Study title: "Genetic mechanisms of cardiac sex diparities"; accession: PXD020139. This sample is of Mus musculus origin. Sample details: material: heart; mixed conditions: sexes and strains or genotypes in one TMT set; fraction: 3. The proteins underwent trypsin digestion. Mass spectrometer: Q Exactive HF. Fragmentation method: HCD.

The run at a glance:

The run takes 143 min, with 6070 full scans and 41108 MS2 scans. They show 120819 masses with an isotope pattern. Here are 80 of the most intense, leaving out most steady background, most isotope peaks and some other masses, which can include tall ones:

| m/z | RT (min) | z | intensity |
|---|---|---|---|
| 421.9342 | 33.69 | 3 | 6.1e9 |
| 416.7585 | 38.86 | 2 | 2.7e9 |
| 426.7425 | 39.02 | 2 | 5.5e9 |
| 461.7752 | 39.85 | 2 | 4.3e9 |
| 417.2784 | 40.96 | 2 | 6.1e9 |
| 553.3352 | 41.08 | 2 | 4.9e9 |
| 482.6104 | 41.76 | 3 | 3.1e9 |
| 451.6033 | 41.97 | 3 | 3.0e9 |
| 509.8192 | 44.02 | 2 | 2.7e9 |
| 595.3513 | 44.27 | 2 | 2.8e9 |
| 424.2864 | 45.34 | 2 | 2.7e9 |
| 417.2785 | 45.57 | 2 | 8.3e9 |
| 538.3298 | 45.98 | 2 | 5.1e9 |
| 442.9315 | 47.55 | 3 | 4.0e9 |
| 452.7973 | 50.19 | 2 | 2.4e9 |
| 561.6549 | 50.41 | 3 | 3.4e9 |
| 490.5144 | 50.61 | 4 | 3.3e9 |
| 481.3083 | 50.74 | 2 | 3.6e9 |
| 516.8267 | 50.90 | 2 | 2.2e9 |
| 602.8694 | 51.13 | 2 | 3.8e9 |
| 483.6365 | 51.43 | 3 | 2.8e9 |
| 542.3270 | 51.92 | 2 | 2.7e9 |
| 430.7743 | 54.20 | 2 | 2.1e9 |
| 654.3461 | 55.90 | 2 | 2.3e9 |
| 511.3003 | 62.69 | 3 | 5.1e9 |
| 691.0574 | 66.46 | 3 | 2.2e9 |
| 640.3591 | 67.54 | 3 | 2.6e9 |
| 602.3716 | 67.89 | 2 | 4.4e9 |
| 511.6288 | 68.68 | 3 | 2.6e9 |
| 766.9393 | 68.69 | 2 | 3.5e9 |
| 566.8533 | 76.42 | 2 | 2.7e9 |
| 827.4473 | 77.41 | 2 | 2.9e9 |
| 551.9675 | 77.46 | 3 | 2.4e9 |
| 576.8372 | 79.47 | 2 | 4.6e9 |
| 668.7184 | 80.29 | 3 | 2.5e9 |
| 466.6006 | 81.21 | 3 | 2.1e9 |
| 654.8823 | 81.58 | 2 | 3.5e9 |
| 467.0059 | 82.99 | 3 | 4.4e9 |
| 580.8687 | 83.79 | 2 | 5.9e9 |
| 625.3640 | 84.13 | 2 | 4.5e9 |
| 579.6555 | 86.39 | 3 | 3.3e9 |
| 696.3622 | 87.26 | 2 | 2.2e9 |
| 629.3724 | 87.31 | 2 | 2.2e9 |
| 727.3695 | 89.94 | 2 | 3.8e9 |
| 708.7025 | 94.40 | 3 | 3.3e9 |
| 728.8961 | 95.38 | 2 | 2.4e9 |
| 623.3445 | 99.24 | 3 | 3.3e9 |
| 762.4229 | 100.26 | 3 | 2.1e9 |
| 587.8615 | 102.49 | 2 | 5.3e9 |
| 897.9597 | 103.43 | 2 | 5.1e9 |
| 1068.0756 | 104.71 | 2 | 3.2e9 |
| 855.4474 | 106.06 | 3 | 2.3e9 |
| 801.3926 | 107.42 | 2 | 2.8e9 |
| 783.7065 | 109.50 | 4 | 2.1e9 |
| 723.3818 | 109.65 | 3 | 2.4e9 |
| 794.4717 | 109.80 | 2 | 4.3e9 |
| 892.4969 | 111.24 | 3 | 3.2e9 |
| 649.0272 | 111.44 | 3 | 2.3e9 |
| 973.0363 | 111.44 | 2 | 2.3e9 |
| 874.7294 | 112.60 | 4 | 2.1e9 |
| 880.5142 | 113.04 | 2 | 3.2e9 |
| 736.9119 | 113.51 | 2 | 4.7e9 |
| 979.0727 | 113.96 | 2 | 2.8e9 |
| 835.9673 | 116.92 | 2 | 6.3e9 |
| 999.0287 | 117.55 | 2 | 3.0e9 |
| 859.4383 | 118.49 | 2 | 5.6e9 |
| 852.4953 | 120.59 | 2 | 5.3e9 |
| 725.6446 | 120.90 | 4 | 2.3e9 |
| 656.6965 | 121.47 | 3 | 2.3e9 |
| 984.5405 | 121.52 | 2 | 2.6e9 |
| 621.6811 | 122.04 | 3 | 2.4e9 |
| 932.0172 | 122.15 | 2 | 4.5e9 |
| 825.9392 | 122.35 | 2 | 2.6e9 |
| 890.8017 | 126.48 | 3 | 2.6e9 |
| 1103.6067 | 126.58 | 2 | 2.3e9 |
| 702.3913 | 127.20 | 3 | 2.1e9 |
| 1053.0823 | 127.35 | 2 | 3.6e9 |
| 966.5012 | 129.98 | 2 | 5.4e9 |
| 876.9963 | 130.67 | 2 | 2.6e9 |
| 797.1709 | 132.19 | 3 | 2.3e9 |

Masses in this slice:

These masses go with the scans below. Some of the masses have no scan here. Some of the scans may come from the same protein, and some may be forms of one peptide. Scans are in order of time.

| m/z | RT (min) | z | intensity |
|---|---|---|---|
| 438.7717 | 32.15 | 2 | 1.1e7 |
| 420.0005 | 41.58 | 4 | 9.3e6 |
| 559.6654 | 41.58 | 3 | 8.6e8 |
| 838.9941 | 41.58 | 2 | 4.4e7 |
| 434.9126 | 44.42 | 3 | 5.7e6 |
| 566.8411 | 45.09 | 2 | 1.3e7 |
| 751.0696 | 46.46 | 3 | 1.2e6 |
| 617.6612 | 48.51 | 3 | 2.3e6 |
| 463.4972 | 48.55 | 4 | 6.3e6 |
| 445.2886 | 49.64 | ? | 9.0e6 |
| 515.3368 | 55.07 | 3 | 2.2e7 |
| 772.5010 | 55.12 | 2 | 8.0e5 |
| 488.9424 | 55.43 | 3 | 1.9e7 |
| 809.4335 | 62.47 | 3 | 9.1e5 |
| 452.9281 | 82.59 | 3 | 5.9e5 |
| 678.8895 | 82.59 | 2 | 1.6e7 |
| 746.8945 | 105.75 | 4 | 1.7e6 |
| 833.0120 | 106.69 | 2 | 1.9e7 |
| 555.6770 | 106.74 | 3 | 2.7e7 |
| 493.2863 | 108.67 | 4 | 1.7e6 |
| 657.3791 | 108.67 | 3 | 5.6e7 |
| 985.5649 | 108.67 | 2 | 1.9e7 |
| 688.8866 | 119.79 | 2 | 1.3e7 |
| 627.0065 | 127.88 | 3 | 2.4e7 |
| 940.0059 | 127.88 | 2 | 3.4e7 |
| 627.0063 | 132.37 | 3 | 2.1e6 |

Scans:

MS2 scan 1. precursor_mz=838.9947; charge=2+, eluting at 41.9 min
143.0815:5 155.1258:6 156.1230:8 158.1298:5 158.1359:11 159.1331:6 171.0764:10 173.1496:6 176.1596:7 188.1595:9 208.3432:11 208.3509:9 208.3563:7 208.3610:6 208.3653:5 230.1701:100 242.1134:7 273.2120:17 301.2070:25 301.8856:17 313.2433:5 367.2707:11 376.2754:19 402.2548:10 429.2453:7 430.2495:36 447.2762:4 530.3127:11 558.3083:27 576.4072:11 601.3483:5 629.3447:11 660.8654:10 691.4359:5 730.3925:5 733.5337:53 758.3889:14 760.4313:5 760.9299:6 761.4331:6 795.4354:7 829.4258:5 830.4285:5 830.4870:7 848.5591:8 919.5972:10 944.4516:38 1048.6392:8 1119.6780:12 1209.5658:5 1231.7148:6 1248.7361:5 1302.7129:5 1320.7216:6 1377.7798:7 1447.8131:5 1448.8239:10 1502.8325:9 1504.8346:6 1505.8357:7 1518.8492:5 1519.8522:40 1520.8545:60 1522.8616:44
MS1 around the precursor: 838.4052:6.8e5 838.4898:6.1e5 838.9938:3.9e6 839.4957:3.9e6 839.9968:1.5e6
Labelled peaks: 376.2754 is y1 +K(tmt); 733.5337 is y2 +K(tmt); 848.5591 is y3 +D; 919.5972 is y4 +A; 1048.6392 is y5 +E; 1119.6780 is y6 +A; 301.2070 is b1 +(tmt)-A; 430.2495 is b2 +E; 558.3083 is b3 +Q; 629.3447 is b4 +A; 758.3889 is b5 +E; 829.4258 is b6 +A; 944.4516 is b7 +D; 273.2120 is a1; 402.2548 is a2; 530.3127 is a3; 601.3483 is a4; 730.3925 is a5; 830.4870 is p-NH3++; 230.1701 is cleaved tag
Proposed sequence: (tmt)-AEQAEADK(tmt)K(tmt) - 99%
Protein: Tropomyosin alpha-1 chain (Tpm1, P58771) (or a close relative)

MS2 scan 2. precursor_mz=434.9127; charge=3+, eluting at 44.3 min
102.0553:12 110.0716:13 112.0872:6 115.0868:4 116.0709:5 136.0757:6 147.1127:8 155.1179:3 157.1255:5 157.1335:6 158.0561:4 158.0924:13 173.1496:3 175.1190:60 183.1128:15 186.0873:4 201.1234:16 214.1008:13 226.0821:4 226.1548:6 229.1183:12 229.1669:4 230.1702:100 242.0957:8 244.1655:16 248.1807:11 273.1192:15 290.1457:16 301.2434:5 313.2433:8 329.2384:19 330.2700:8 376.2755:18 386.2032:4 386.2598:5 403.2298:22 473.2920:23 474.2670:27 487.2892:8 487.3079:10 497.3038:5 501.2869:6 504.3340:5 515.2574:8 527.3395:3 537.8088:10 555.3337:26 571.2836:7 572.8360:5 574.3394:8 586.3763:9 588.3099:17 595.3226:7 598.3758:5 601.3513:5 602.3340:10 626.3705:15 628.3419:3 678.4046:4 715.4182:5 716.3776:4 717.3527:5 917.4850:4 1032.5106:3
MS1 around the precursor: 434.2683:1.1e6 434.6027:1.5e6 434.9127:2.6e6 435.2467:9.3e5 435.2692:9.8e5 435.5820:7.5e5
Labelled peaks: 175.1190 is y1 +R; 290.1457 is y2 +D; 403.2298 is y3 +I; 474.2670 is y4 +A; 588.3099 is y5 +N; 717.3527 is y6 +E; 537.8088 is y7++ +K(tmt); 595.3226 is y8++ +D; 229.1183 is b2 +LD; 586.3763 is b3 +K(tmt); 715.4182 is b4 +E; 158.0924 is y1-NH3; 273.1192 is y2-NH3; 386.2032 is y3-NH3; 571.2836 is y5-NH3; 201.1234 is a2; 601.3513 is int(K(tmt)EN); 602.3340 is int(DK(tmt)E); 716.3776 is int(DK(tmt)EN); 102.0553 is immonium E; 112.0872 is immonium R-NH3; 230.1702 is cleaved tag
Proposed sequence: LDK(tmt)ENAIDR - 50%; or LDK(tmt)ENALDR - 50%
The sequence fits with Ile and with Leu.
Protein: Tropomyosin alpha-1 chain (Tpm1, P58771) (or a close relative)

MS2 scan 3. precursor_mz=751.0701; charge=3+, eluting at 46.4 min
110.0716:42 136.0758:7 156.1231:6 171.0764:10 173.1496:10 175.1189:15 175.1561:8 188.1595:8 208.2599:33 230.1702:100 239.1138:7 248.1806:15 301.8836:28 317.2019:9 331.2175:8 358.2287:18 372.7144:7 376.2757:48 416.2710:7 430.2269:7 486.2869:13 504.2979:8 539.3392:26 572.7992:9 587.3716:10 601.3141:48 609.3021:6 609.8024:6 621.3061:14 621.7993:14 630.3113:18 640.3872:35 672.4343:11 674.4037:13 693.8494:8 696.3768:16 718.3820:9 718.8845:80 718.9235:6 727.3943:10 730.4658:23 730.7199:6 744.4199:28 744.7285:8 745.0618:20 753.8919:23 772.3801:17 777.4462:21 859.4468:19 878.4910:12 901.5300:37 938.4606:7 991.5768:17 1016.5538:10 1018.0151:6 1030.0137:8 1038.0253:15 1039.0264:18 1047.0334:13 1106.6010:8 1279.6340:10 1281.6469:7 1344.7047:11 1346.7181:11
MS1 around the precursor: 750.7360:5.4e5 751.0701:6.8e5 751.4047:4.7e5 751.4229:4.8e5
Labelled peaks: 376.2757 is y1 +K(tmt); 539.3392 is y2 +Y; 640.3872 is y3 +T; 777.4462 is y4 +H; 878.4910 is y5 +T; 991.5768 is y6 +I; 1106.6010 is y7 +D; 696.3768 is y9++ +RE; 753.8919 is y10++ +D; 317.2019 is b1 +(tmt)-S; 416.2710 is b2 +V; 744.4199 is b5 +GRD; 372.7144 is b5++; 859.4468 is b6 +D; 430.2269 is b6++; 572.7992 is b8++ +RE; 630.3113 is b9++ +D; 727.3943 is b5-NH3; 621.3061 is b9-H2O++; 621.7993 is b9-NH3++; 744.7285 is p-H2O+++; 745.0618 is p-NH3+++; 110.0716 is immonium H; 136.0758 is immonium Y; 230.1702 is cleaved tag
Proposed sequence: (tmt)-SVGRDDREDITHTYK(tmt) via the M+1 peak - 99%
Protein: Protein-glutamine gamma-glutamyltransferase 2 (Tgm2, P21981)

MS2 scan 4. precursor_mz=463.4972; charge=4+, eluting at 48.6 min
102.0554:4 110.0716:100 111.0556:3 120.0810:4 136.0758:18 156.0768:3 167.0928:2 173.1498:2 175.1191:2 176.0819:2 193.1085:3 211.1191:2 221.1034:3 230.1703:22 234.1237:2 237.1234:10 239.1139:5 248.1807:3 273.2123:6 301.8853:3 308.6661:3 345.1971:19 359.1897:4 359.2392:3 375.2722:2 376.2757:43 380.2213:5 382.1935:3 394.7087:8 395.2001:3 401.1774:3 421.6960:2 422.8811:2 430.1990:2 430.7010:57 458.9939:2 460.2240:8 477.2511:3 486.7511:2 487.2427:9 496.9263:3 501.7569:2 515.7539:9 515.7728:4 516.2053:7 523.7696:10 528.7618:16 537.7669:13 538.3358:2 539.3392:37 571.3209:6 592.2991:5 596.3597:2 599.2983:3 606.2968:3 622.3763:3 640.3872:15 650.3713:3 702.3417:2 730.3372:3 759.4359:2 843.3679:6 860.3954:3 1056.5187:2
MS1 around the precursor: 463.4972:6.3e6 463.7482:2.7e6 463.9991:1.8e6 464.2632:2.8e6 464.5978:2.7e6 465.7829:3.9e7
Labelled peaks: 376.2757 is y1 +K(tmt); 539.3392 is y2 +Y; 640.3872 is y3 +T; 345.1971 is b1 +(tmt)-D; 460.2240 is b2 +D; 308.6661 is b3++ +R; 860.3954 is b5 +ED; 430.7010 is b5++; 487.2427 is b6++ +I; 537.7669 is b7++ +T; 606.2968 is b8++ +H; 622.3763 is y3-H2O; 759.4359 is y4-H2O; 380.2213 is y4-H2O++; 599.2983 is b3-NH3; 843.3679 is b5-NH3; 421.6960 is b5-H2O++; 1056.5187 is b7-H2O; 528.7618 is b7-H2O++; 458.9939 is p-H2O++++; 211.1191 is int(TH-CO); 221.1034 is int(TH-H2O); 239.1139 is int(TH); 401.1774 is int(DRE); 516.2053 is int(DRED); 102.0554 is immonium E; 110.0716 is immonium H; 136.0758 is immonium Y; 230.1703 is cleaved tag
Proposed sequence: (tmt)-DDREDITHTYK(tmt) - 99%
Protein: Protein-glutamine gamma-glutamyltransferase 2 (Tgm2, P21981)

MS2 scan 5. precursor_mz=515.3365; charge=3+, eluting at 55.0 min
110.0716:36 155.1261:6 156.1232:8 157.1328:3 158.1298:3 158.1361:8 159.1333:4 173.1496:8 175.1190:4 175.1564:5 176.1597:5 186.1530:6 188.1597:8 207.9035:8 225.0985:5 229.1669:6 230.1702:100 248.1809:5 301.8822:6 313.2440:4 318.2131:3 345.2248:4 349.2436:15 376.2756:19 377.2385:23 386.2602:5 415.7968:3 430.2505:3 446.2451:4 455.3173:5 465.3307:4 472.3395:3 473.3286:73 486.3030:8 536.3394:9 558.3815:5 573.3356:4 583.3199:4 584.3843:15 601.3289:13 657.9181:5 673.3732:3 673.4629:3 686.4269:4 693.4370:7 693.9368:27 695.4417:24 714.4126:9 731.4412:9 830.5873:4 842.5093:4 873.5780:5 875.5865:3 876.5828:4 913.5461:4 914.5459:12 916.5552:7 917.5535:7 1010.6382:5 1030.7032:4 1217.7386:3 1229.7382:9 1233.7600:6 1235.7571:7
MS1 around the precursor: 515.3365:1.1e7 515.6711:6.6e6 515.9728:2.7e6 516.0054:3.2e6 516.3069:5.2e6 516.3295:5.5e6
Labelled peaks: 376.2756 is y1 +K(tmt); 473.3286 is y2 +P; 830.5873 is y3 +K(tmt); 415.7968 is y3++; 472.3395 is y4++ +L; 1030.7032 is y5 +S; 584.3843 is y6++ +H; 377.2385 is b1 +(tmt)-F; 601.3289 is b3 +HS; 714.4126 is b4 +L; 536.3394 is b5++ +K(tmt); 455.3173 is y2-H2O; 583.3199 is b3-H2O; 349.2436 is a1; 486.3030 is a2; 573.3356 is a3; 558.3815 is int(SLK(tmt)); 695.4417 is int(HSLK(tmt)); 110.0716 is immonium H; 230.1702 is cleaved tag
Proposed sequence: (tmt)-FHSLK(tmt)PK(tmt) - 99%
Protein: EH domain-containing protein 2 (Ehd2, Q8BH64) (or a close relative)

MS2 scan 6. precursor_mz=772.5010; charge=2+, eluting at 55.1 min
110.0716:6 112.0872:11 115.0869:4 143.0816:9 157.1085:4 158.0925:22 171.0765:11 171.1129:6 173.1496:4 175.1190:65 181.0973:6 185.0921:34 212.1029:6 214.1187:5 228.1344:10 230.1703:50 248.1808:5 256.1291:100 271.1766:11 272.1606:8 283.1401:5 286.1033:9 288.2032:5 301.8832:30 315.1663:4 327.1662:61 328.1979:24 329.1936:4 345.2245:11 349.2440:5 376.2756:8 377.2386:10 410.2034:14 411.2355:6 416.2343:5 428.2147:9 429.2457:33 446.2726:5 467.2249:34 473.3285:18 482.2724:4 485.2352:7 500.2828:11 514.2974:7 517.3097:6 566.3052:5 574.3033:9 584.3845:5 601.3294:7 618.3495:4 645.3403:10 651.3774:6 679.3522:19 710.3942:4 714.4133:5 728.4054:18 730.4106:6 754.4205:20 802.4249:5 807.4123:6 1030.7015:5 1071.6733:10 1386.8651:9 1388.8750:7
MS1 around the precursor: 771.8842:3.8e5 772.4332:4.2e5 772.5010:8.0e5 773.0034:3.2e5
Same neutral mass as scan 5, in a different charge state and at about the same time. The peaks in common include that scan's b1, b3, b4, y1, y2, y5 and y6++.
Labelled peaks: 376.2756 is y1 +K(tmt); 473.3285 is y2 +P; 1030.7015 is y5 +SLK(tmt); 584.3845 is y6++ +H; 377.2386 is b1 +(tmt)-F; 514.2974 is b2 +H; 601.3294 is b3 +S; 714.4133 is b4 +L; 1071.6733 is b5 +K(tmt); 349.2440 is a1; 110.0716 is immonium H; 230.1703 is cleaved tag
Proposed sequence: (tmt)-FHSLK(tmt)PK(tmt) - 90%
Protein: EH domain-containing protein 2 (Ehd2, Q8BH64) (or a close relative)

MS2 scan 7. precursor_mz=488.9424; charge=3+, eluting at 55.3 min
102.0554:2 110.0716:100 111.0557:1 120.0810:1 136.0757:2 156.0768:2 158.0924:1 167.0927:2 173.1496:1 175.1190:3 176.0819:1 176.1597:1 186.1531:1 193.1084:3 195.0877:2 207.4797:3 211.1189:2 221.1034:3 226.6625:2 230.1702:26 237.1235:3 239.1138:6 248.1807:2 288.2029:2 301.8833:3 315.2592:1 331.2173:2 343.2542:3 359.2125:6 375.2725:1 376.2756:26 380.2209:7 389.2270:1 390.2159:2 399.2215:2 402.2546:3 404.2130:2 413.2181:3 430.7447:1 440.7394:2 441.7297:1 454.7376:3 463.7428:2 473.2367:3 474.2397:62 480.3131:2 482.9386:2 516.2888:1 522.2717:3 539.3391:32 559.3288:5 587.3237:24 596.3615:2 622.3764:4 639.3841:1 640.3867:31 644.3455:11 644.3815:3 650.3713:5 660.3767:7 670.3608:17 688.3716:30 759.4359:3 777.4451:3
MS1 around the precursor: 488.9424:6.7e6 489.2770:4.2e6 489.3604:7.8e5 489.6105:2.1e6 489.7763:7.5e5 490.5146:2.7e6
Against scan 4, this peptide measures about 386.15 Da lighter. The peaks in common include that scan's y1, y2 and y3. Moved by the same mass, divided by the ion's charge: that scan's b5 to 474.2397 (b2 here), b8++ to 413.2181 (b5++ here).
Labelled peaks: 376.2756 is y1 +K(tmt); 539.3391 is y2 +Y; 640.3867 is y3 +T; 777.4451 is y4 +H; 389.2270 is y4++; 359.2125 is b1 +(tmt)-E; 474.2397 is b2 +D; 587.3237 is b3 +I; 688.3716 is b4 +T; 413.2181 is b5++ +H; 463.7428 is b6++ +T; 622.3764 is y3-H2O; 759.4359 is y4-H2O; 380.2209 is y4-H2O++; 430.7447 is y5-H2O++; 670.3608 is b4-H2O; 404.2130 is b5-H2O++; 454.7376 is b6-H2O++; 331.2173 is a1; 559.3288 is a3; 660.3767 is a4; 482.9386 is p-H2O+++; 211.1189 is int(TH-CO); 221.1034 is int(TH-H2O); 239.1138 is int(TH); 102.0554 is immonium E; 110.0716 is immonium H; 136.0757 is immonium Y; 230.1702 is cleaved tag
Proposed sequence: (tmt)-EDITHTYK(tmt) - 99%
Protein: Protein-glutamine gamma-glutamyltransferase 2 (Tgm2, P21981)

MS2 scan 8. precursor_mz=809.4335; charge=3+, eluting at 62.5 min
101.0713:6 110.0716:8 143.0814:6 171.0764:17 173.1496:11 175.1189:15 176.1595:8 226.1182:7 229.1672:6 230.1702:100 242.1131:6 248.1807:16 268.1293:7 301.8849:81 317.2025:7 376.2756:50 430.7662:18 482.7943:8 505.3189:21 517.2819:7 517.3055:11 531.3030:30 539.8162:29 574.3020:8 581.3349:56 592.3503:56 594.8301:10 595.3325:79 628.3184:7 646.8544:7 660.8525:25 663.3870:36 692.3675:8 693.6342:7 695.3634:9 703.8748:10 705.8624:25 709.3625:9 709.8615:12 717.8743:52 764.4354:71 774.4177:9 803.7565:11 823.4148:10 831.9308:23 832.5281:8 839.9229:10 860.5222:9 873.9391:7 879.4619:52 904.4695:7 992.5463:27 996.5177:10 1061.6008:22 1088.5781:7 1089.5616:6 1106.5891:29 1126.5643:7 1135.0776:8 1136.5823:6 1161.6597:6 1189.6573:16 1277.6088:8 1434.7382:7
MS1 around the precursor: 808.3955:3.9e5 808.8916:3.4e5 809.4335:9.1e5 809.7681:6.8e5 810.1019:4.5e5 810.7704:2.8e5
Labelled peaks: 376.2756 is y1 +K(tmt); 505.3189 is y2 +E; 592.3503 is y3 +S; 663.3870 is y4 +A; 764.4354 is y5 +T; 879.4619 is y6 +D; 992.5463 is y7 +L; 1106.5891 is y8 +N; 317.2025 is b1 +(tmt)-S; 860.5222 is b4 +K(tmt)GE; 430.7662 is b4++; 1061.6008 is b6 +SN; 531.3030 is b6++; 1189.6573 is b7 +Q; 595.3325 is b7++; 660.8525 is b8++ +M; 1434.7382 is b9 +N; 717.8743 is b9++; 774.4177 is b10++ +L; 831.9308 is b11++ +D; 1088.5781 is y8-H2O; 1089.5616 is y8-NH3; 709.3625 is b9-NH3++; 823.4148 is b11-NH3++; 873.9391 is b12-NH3++; 832.5281 is a4; 1161.6597 is a7; 803.7565 is p-NH3+++; 101.0713 is immonium Q; 230.1702 is cleaved tag; 709.8615 is b9-NH3++ isotope
Proposed sequence: (tmt)-SK(tmt)GESNQMNLDTASEK(tmt) - 99%
Protein: E3 ubiquitin-protein ligase RING2 (Rnf2, Q9CQJ4)

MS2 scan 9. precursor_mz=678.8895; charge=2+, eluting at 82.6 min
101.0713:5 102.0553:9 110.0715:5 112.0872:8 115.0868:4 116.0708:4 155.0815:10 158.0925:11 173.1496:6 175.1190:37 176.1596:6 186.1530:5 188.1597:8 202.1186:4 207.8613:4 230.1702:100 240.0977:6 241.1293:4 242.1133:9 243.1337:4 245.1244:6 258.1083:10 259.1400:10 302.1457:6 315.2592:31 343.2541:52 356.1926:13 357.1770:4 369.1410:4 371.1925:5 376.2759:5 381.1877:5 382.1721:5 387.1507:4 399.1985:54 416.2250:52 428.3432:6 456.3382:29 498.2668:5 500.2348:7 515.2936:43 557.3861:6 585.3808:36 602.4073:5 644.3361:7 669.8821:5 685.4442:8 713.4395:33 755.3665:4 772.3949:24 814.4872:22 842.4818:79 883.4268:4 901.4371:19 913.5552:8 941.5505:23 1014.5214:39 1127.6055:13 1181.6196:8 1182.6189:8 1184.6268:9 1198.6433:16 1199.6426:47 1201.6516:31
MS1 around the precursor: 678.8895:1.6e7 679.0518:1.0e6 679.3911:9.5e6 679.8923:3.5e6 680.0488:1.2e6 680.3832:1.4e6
Labelled peaks: 175.1190 is y1 +R; 416.2250 is y4 +PGS; 515.2936 is y5 +V; 644.3361 is y6 +E; 772.3949 is y7 +Q; 901.4371 is y8 +E; 1014.5214 is y9 +L; 343.2541 is b1 +(tmt)-L; 456.3382 is b2 +L; 585.3808 is b3 +E; 713.4395 is b4 +Q; 842.4818 is b5 +E; 941.5505 is b6 +V; 158.0925 is y1-NH3; 245.1244 is y2-NH3; 302.1457 is y3-NH3; 399.1985 is y4-NH3; 498.2668 is y5-NH3; 755.3665 is y7-NH3; 883.4268 is y8-H2O; 315.2592 is a1; 428.3432 is a2; 557.3861 is a3; 685.4442 is a4; 814.4872 is a5; 913.5552 is a6; 669.8821 is p-H2O++; 155.0815 is int(PG); 240.0977 is int(EQ-H2O); 242.1133 is int(PGS); 243.1337 is int(LE); 258.1083 is int(EQ); 357.1770 is int(QEV); 369.1410 is int(EQE-H2O); 371.1925 is int(LEQ); 387.1507 is int(EQE); 500.2348 is int(LEQE); 101.0713 is immonium Q; 102.0553 is immonium E; 112.0872 is immonium R-NH3; 230.1702 is cleaved tag
Proposed sequence: (tmt)-LLEQEVPGSR - 99%
Protein: EH domain-containing protein 2 (Ehd2, Q8BH64)

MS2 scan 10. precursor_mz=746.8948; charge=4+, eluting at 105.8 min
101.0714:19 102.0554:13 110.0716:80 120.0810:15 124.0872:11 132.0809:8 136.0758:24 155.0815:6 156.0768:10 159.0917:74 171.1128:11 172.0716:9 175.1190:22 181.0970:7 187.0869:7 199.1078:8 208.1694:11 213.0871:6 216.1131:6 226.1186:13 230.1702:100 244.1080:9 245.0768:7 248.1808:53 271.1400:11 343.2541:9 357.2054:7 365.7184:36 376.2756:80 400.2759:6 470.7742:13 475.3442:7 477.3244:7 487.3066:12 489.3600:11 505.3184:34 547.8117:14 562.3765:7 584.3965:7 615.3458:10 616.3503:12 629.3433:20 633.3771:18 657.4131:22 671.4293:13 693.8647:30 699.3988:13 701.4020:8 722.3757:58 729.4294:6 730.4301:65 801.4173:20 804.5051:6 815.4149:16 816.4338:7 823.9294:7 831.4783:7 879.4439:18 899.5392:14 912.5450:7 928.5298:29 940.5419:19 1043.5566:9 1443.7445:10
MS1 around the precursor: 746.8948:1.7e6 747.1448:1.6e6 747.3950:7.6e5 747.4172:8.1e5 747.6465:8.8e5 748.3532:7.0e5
Labelled peaks: 376.2756 is y1 +K(tmt); 505.3184 is y2 +E; 633.3771 is y3 +Q; 730.4301 is y4 +P; 365.7184 is y4++; 831.4783 is y5 +T; 928.5298 is y6 +P; 1043.5566 is y7 +D; 699.3988 is b4; 940.5419 is b6 +LQ; 470.7742 is b6++; 547.8117 is b8++ +PG; 629.3433 is b9++ +Y; 693.8647 is b10++ +E; 1443.7445 is b11 +G; 722.3757 is b11++; 815.4149 is b12++ +W; 879.4439 is b13++ +Q; 487.3066 is y2-H2O; 616.3503 is y3-NH3; 357.2054 is y4-NH3++; 912.5450 is a6; 155.0815 is int(PG); 171.1128 is int(PT-CO); 181.0970 is int(PT-H2O); 199.1078 is int(PT); 213.0871 is int(PD); 216.1131 is int(GW-CO); 226.1186 is int(QP); 244.1080 is int(GW); 101.0714 is immonium Q; 102.0554 is immonium E; 136.0758 is immonium Y; 159.0917 is immonium W; 230.1702 is cleaved tag
Proposed sequence: (tmt)-TRPDLQPGYEGWQAIDPTPQEK(tmt) - 99%
Protein: Protein-glutamine gamma-glutamyltransferase 2 (Tgm2, P21981)

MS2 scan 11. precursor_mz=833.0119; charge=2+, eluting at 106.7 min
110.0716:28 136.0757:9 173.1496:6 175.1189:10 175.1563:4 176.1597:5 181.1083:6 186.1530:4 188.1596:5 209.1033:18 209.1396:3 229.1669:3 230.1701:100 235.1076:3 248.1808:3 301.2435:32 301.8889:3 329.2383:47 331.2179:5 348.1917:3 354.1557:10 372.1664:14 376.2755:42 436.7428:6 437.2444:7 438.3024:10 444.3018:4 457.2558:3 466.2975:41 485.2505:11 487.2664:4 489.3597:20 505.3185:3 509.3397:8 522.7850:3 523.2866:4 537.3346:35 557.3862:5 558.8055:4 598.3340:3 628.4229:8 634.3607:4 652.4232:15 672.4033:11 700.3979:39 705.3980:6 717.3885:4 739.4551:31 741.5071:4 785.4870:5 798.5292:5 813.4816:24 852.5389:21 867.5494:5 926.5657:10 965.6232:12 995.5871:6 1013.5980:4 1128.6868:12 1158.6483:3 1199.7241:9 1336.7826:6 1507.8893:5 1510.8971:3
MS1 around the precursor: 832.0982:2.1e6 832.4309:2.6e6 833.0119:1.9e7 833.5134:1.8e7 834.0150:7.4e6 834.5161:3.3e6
Labelled peaks: 376.2755 is y1 +K(tmt); 489.3597 is y2 +L; 652.4232 is y3 +Y; 739.4551 is y4 +S; 852.5389 is y5 +I; 965.6232 is y6 +I; 1128.6868 is y7 +Y; 1199.7241 is y8 +A; 1336.7826 is y9 +H; 329.2383 is b1 +(tmt)-V; 466.2975 is b2 +H; 537.3346 is b3 +A; 700.3979 is b4 +Y; 813.4816 is b5 +I; 926.5657 is b6 +I; 1013.5980 is b7 +S; 995.5871 is b7-H2O; 1158.6483 is b8-H2O; 301.2435 is a1; 438.3024 is a2; 509.3397 is a3; 672.4033 is a4; 785.4870 is a5; 181.1083 is int(HA-CO); 209.1033 is int(HA); 235.1076 is int(AY); 348.1917 is int(AYI); 372.1664 is int(HAY); 485.2505 is int(HAYI); 110.0716 is immonium H; 136.0757 is immonium Y; 230.1701 is cleaved tag
Proposed sequence: (tmt)-VHAYIISYLK(tmt) - 99%
Protein: EH domain-containing protein 2 (Ehd2, Q8BH64) (or a close relative)

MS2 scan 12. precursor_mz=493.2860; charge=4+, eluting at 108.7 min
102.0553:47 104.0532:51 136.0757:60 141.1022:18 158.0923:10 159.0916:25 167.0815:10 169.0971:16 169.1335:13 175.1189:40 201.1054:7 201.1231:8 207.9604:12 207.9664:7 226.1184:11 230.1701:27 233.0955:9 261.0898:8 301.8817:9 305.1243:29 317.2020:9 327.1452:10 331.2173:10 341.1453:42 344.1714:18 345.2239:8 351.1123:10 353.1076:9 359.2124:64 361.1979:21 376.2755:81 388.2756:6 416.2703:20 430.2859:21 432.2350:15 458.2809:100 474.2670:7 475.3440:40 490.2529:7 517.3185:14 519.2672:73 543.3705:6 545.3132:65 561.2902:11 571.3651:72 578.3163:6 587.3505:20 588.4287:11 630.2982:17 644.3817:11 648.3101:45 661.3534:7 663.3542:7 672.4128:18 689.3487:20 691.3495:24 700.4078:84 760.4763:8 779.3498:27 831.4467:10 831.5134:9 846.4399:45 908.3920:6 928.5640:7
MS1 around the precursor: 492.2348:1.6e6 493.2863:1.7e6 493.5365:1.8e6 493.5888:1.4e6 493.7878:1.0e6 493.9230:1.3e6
Labelled peaks: 376.2755 is y1 +K(tmt); 475.3440 is y2 +V; 588.4287 is y3 +L; 760.4763 is y5 +GD; 831.5134 is y6 +A; 928.5640 is y7 +P; 317.2020 is b1 +(tmt)-S; 416.2703 is b2 +V; 545.3132 is b3 +E; 644.3817 is b4 +V; 846.4399 is b6 +SD; 388.2756 is a2; 517.3185 is a3; 226.1184 is int(PAG); 341.1453 is int(PAGD); 102.0553 is immonium E; 230.1701 is cleaved tag
Proposed sequence: (tmt)-SVEVSDPVPAGDLVK(tmt) - 99%
Protein: Protein-glutamine gamma-glutamyltransferase 2 (Tgm2, P21981)

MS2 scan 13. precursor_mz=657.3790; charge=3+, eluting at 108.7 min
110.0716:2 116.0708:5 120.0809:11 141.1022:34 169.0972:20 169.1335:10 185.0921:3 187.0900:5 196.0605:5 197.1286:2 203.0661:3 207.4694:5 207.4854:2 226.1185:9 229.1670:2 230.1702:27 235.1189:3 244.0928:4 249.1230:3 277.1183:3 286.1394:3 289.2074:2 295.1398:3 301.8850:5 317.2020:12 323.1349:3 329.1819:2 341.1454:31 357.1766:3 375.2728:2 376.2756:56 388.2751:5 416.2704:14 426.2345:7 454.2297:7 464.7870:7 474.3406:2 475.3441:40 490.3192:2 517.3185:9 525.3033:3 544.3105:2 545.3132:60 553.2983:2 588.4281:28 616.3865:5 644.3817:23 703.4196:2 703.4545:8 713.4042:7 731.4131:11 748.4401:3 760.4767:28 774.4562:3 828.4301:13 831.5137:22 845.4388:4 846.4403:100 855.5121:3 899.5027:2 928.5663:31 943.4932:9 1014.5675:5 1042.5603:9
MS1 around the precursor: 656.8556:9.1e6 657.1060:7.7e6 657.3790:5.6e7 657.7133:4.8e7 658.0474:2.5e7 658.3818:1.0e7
Same neutral mass as scan 12, at another charge and at about the same time. The peaks in common include scan 12's b4, b6, y1, y2, y3, y5, y6 and y7.
Labelled peaks: 376.2756 is y1 +K(tmt); 475.3441 is y2 +V; 588.4281 is y3 +L; 703.4545 is y4 +D; 760.4767 is y5 +G; 831.5137 is y6 +A; 928.5663 is y7 +P; 464.7870 is y7++; 713.4042 is y12++; 317.2020 is b1 +(tmt)-S; 416.2704 is b2 +V; 545.3132 is b3 +E; 644.3817 is b4 +V; 731.4131 is b5 +S; 846.4403 is b6 +D; 943.4932 is b7 +P; 1042.5603 is b8 +V; 828.4301 is b6-H2O; 289.2074 is a1; 388.2751 is a2; 517.3185 is a3; 616.3865 is a4; 703.4196 is a5; 1014.5675 is a8; 141.1022 is int(PA-CO); 169.0972 is int(PA); 169.1335 is int(PV-CO); 197.1286 is int(PV); 203.0661 is int(SD); 226.1185 is int(PAG); 244.0928 is int(AGD); 286.1394 is int(GDL); 341.1454 is int(PAGD); 357.1766 is int(AGDL); 454.2297 is int(PAGDL); 553.2983 is int(PAGDLV); 230.1702 is cleaved tag
Proposed sequence: (tmt)-SVEVSDPVPAGDLVK(tmt) - 99%
Protein: Protein-glutamine gamma-glutamyltransferase 2 (Tgm2, P21981)

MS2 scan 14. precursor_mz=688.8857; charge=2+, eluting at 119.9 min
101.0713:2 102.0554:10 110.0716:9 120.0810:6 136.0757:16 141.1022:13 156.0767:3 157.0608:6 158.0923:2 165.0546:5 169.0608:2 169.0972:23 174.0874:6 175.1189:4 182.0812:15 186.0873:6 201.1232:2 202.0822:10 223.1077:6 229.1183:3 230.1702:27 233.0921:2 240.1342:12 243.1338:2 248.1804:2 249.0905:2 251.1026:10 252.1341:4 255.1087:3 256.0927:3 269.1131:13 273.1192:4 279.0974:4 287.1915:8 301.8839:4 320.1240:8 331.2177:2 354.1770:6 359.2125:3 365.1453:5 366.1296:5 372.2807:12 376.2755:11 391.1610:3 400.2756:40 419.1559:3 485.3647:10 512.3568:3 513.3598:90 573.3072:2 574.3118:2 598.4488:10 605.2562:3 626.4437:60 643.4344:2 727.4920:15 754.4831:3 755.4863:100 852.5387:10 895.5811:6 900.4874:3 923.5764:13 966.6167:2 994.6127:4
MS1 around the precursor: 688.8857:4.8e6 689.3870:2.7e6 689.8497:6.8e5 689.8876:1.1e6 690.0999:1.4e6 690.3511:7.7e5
Labelled peaks: 182.0812 is y1 +Y; 269.1131 is y2 +S; 287.1915 is b1 +(tmt)-G; 400.2756 is b2 +L; 513.3598 is b3 +L; 626.4437 is b4 +I; 755.4863 is b5 +E; 852.5387 is b6 +P; 923.5764 is b7 +A; 994.6127 is b8 +A; 251.1026 is y2-H2O; 365.1453 is y3-H2O; 366.1296 is y3-NH3; 605.2562 is y6-NH3; 372.2807 is a2; 485.3647 is a3; 598.4488 is a4; 727.4920 is a5; 895.5811 is a7; 966.6167 is a8; 141.1022 is int(PA-CO); 158.0923 is int(AN-CO); 169.0972 is int(PA); 174.0874 is int(NS-CO); 186.0873 is int(AN); 202.0822 is int(NS); 240.1342 is int(PAA); 243.1338 is int(IE); 255.1087 is int(ANS-H2O); 273.1192 is int(ANS); 354.1770 is int(PAAN); 102.0554 is immonium E; 136.0757 is immonium Y; 230.1702 is cleaved tag
Proposed sequence: (tmt)-GLLIEPAANSY - 99%
Protein: Protein-glutamine gamma-glutamyltransferase 2 (Tgm2, P21981)

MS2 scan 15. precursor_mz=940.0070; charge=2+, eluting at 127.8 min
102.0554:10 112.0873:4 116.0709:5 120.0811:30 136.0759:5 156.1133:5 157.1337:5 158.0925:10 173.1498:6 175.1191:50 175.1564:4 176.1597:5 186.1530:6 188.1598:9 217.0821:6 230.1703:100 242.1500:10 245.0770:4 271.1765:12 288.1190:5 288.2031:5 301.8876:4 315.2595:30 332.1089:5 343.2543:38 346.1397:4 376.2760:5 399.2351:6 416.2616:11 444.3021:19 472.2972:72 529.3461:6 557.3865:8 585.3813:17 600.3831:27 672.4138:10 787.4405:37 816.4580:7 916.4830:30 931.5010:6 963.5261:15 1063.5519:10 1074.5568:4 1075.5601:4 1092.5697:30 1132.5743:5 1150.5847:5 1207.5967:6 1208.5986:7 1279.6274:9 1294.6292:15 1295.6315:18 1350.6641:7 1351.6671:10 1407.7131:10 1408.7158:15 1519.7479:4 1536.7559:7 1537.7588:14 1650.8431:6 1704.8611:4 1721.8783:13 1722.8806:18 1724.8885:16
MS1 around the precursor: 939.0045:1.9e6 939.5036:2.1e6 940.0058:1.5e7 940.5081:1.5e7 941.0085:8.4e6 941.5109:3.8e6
Labelled peaks: 175.1191 is y1 +R; 288.2031 is y2 +L; 416.2616 is y4 +GA; 529.3461 is y5 +I; 600.3831 is y6 +A; 816.4580 is y8 +SE; 963.5261 is y9 +F; 1092.5697 is y10 +E; 1207.5967 is y11 +D; 1294.6292 is y12 +S; 1407.7131 is y13 +I; 1536.7559 is y14 +E; 343.2543 is b1 +(tmt)-L; 472.2972 is b2 +E; 585.3813 is b3 +I; 672.4138 is b4 +S; 787.4405 is b5 +D; 916.4830 is b6 +E; 1063.5519 is b7 +F; 1150.5847 is b8 +S; 1279.6274 is b9 +E; 1350.6641 is b10 +A; 158.0925 is y1-NH3; 271.1765 is y2-NH3; 399.2351 is y4-NH3; 1074.5568 is y10-H2O; 1132.5743 is b8-H2O; 315.2595 is a1; 444.3021 is a2; 557.3865 is a3; 217.0821 is int(SE); 242.1500 is int(AIG); 245.0770 is int(DE); 288.1190 is int(SEA); 332.1089 is int(SDE); 102.0554 is immonium E; 112.0873 is immonium R-NH3; 120.0811 is immonium F; 230.1703 is cleaved tag; 1075.5601 is y10-H2O isotope; 1208.5986 is y11 isotope; 1295.6315 is y12 isotope; 1351.6671 is b10 isotope; 1408.7158 is y13 isotope
Proposed sequence: (tmt)-LEISDEFSEAIGALR - 99%
Protein: EH domain-containing protein 2 (Ehd2, Q8BH64)

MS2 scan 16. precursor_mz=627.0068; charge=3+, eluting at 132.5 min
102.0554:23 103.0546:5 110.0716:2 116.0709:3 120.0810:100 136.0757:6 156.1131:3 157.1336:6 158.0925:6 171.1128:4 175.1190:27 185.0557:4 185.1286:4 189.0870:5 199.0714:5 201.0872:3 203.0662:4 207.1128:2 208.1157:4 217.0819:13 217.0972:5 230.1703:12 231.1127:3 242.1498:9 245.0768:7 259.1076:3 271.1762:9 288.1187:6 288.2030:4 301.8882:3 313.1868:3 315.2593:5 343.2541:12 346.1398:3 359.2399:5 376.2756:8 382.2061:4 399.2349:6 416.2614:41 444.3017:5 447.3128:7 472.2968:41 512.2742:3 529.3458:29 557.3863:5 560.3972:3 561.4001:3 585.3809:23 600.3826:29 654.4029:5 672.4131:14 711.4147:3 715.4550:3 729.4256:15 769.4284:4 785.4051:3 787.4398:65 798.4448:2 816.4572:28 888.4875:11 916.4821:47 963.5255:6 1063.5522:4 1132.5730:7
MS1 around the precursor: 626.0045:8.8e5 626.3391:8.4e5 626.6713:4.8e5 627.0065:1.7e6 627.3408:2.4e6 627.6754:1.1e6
Same neutral mass as scan 15, at another charge, but 5 min later. Shared peaks include scan 15's b7, y1, y2, y4, y5, y6, y8 and y9.
Labelled peaks: 175.1190 is y1 +R; 288.2030 is y2 +L; 359.2399 is y3 +A; 416.2614 is y4 +G; 529.3458 is y5 +I; 600.3826 is y6 +A; 729.4256 is y7 +E; 816.4572 is y8 +S; 963.5255 is y9 +F; 343.2541 is b1 +(tmt)-L; 472.2968 is b2 +E; 585.3809 is b3 +I; 672.4131 is b4 +S; 787.4398 is b5 +D; 916.4821 is b6 +E; 1063.5522 is b7 +F; 158.0925 is y1-NH3; 271.1762 is y2-NH3; 399.2349 is y4-NH3; 711.4147 is y7-H2O; 798.4448 is y8-H2O; 654.4029 is b4-H2O; 769.4284 is b5-H2O; 1132.5730 is b8-H2O; 315.2593 is a1; 444.3017 is a2; 557.3863 is a3; 888.4875 is a6; 157.1336 is int(AI-CO); 171.1128 is int(IG); 185.0557 is int(SD-H2O); 185.1286 is int(AI); 189.0870 is int(SE-CO); 199.0714 is int(SE-H2O); 201.0872 is int(EA); 203.0662 is int(SD); 217.0819 is int(SE); 242.1498 is int(AIG); 245.0768 is int(DE); 288.1187 is int(SEA); 313.1868 is int(AIGA); 102.0554 is immonium E; 120.0810 is immonium F; 230.1703 is cleaved tag
Proposed sequence: (tmt)-LEISDEFSEAIGALR - 99%
Protein: EH domain-containing protein 2 (Ehd2, Q8BH64)

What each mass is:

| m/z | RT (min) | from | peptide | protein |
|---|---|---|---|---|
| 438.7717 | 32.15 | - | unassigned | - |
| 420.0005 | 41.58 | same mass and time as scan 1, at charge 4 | (tmt)-AEQAEADK(tmt)K(tmt) | Tpm1 (or a close relative) |
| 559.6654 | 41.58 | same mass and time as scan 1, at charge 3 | (tmt)-AEQAEADK(tmt)K(tmt) | Tpm1 (or a close relative) |
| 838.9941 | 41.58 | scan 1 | (tmt)-AEQAEADK(tmt)K(tmt) | Tpm1 (or a close relative) |
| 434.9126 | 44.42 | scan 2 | LDK(tmt)ENAIDR (I or L uncertain) | Tpm1 (or a close relative) |
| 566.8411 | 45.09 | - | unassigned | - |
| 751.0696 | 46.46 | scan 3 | (tmt)-SVGRDDREDITHTYK(tmt) via the M+1 peak | Tgm2 |
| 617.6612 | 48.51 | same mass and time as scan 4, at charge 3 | (tmt)-DDREDITHTYK(tmt) | Tgm2 |
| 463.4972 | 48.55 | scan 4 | (tmt)-DDREDITHTYK(tmt) | Tgm2 |
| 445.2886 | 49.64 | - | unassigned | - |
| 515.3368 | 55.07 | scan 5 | (tmt)-FHSLK(tmt)PK(tmt) | Ehd2 (or a close relative) |
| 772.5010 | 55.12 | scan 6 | (tmt)-FHSLK(tmt)PK(tmt) | Ehd2 (or a close relative) |
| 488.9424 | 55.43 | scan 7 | (tmt)-EDITHTYK(tmt) | Tgm2 |
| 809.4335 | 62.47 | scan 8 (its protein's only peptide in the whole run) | (tmt)-SK(tmt)GESNQMNLDTASEK(tmt) | Rnf2 (rests on one peptide) |
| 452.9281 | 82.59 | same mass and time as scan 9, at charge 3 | (tmt)-LLEQEVPGSR | Ehd2 |
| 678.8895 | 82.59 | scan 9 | (tmt)-LLEQEVPGSR | Ehd2 |
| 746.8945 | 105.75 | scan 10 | (tmt)-TRPDLQPGYEGWQAIDPTPQEK(tmt) | Tgm2 |
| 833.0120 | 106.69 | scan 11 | (tmt)-VHAYIISYLK(tmt) | Ehd2 (or a close relative) |
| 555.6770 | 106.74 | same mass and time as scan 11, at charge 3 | (tmt)-VHAYIISYLK(tmt) | Ehd2 (or a close relative) |
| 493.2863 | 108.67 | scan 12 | (tmt)-SVEVSDPVPAGDLVK(tmt) | Tgm2 |
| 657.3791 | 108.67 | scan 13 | (tmt)-SVEVSDPVPAGDLVK(tmt) | Tgm2 |
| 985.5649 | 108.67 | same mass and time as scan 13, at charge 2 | (tmt)-SVEVSDPVPAGDLVK(tmt) | Tgm2 |
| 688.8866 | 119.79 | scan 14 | (tmt)-GLLIEPAANSY | Tgm2 |
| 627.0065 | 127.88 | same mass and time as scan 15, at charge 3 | (tmt)-LEISDEFSEAIGALR | Ehd2 |
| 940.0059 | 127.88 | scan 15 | (tmt)-LEISDEFSEAIGALR | Ehd2 |
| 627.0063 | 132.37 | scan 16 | (tmt)-LEISDEFSEAIGALR | Ehd2 |

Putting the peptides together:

- Scans 1 and 2: 2 peptides of Tropomyosin alpha-1 chain (Tpm1, P58771). These scans cover residues 13-30 of its 284 residues. Each could also come from a close relative.
- Scans 3, 4, 7, 10, 12, 13 and 14: 6 peptides of Protein-glutamine gamma-glutamyltransferase 2 (Tgm2, P21981). These scans cover residues 343-364, 430-444, 564-574 and 634-648 of its 686 residues.
- Scans 5, 6, 9, 11, 15 and 16: 4 peptides of EH domain-containing protein 2 (Ehd2, Q8BH64). These scans cover residues 78-87, 194-208, 306-315 and 371-377 of its 543 residues. 2 of the peptides could also come from a close relative.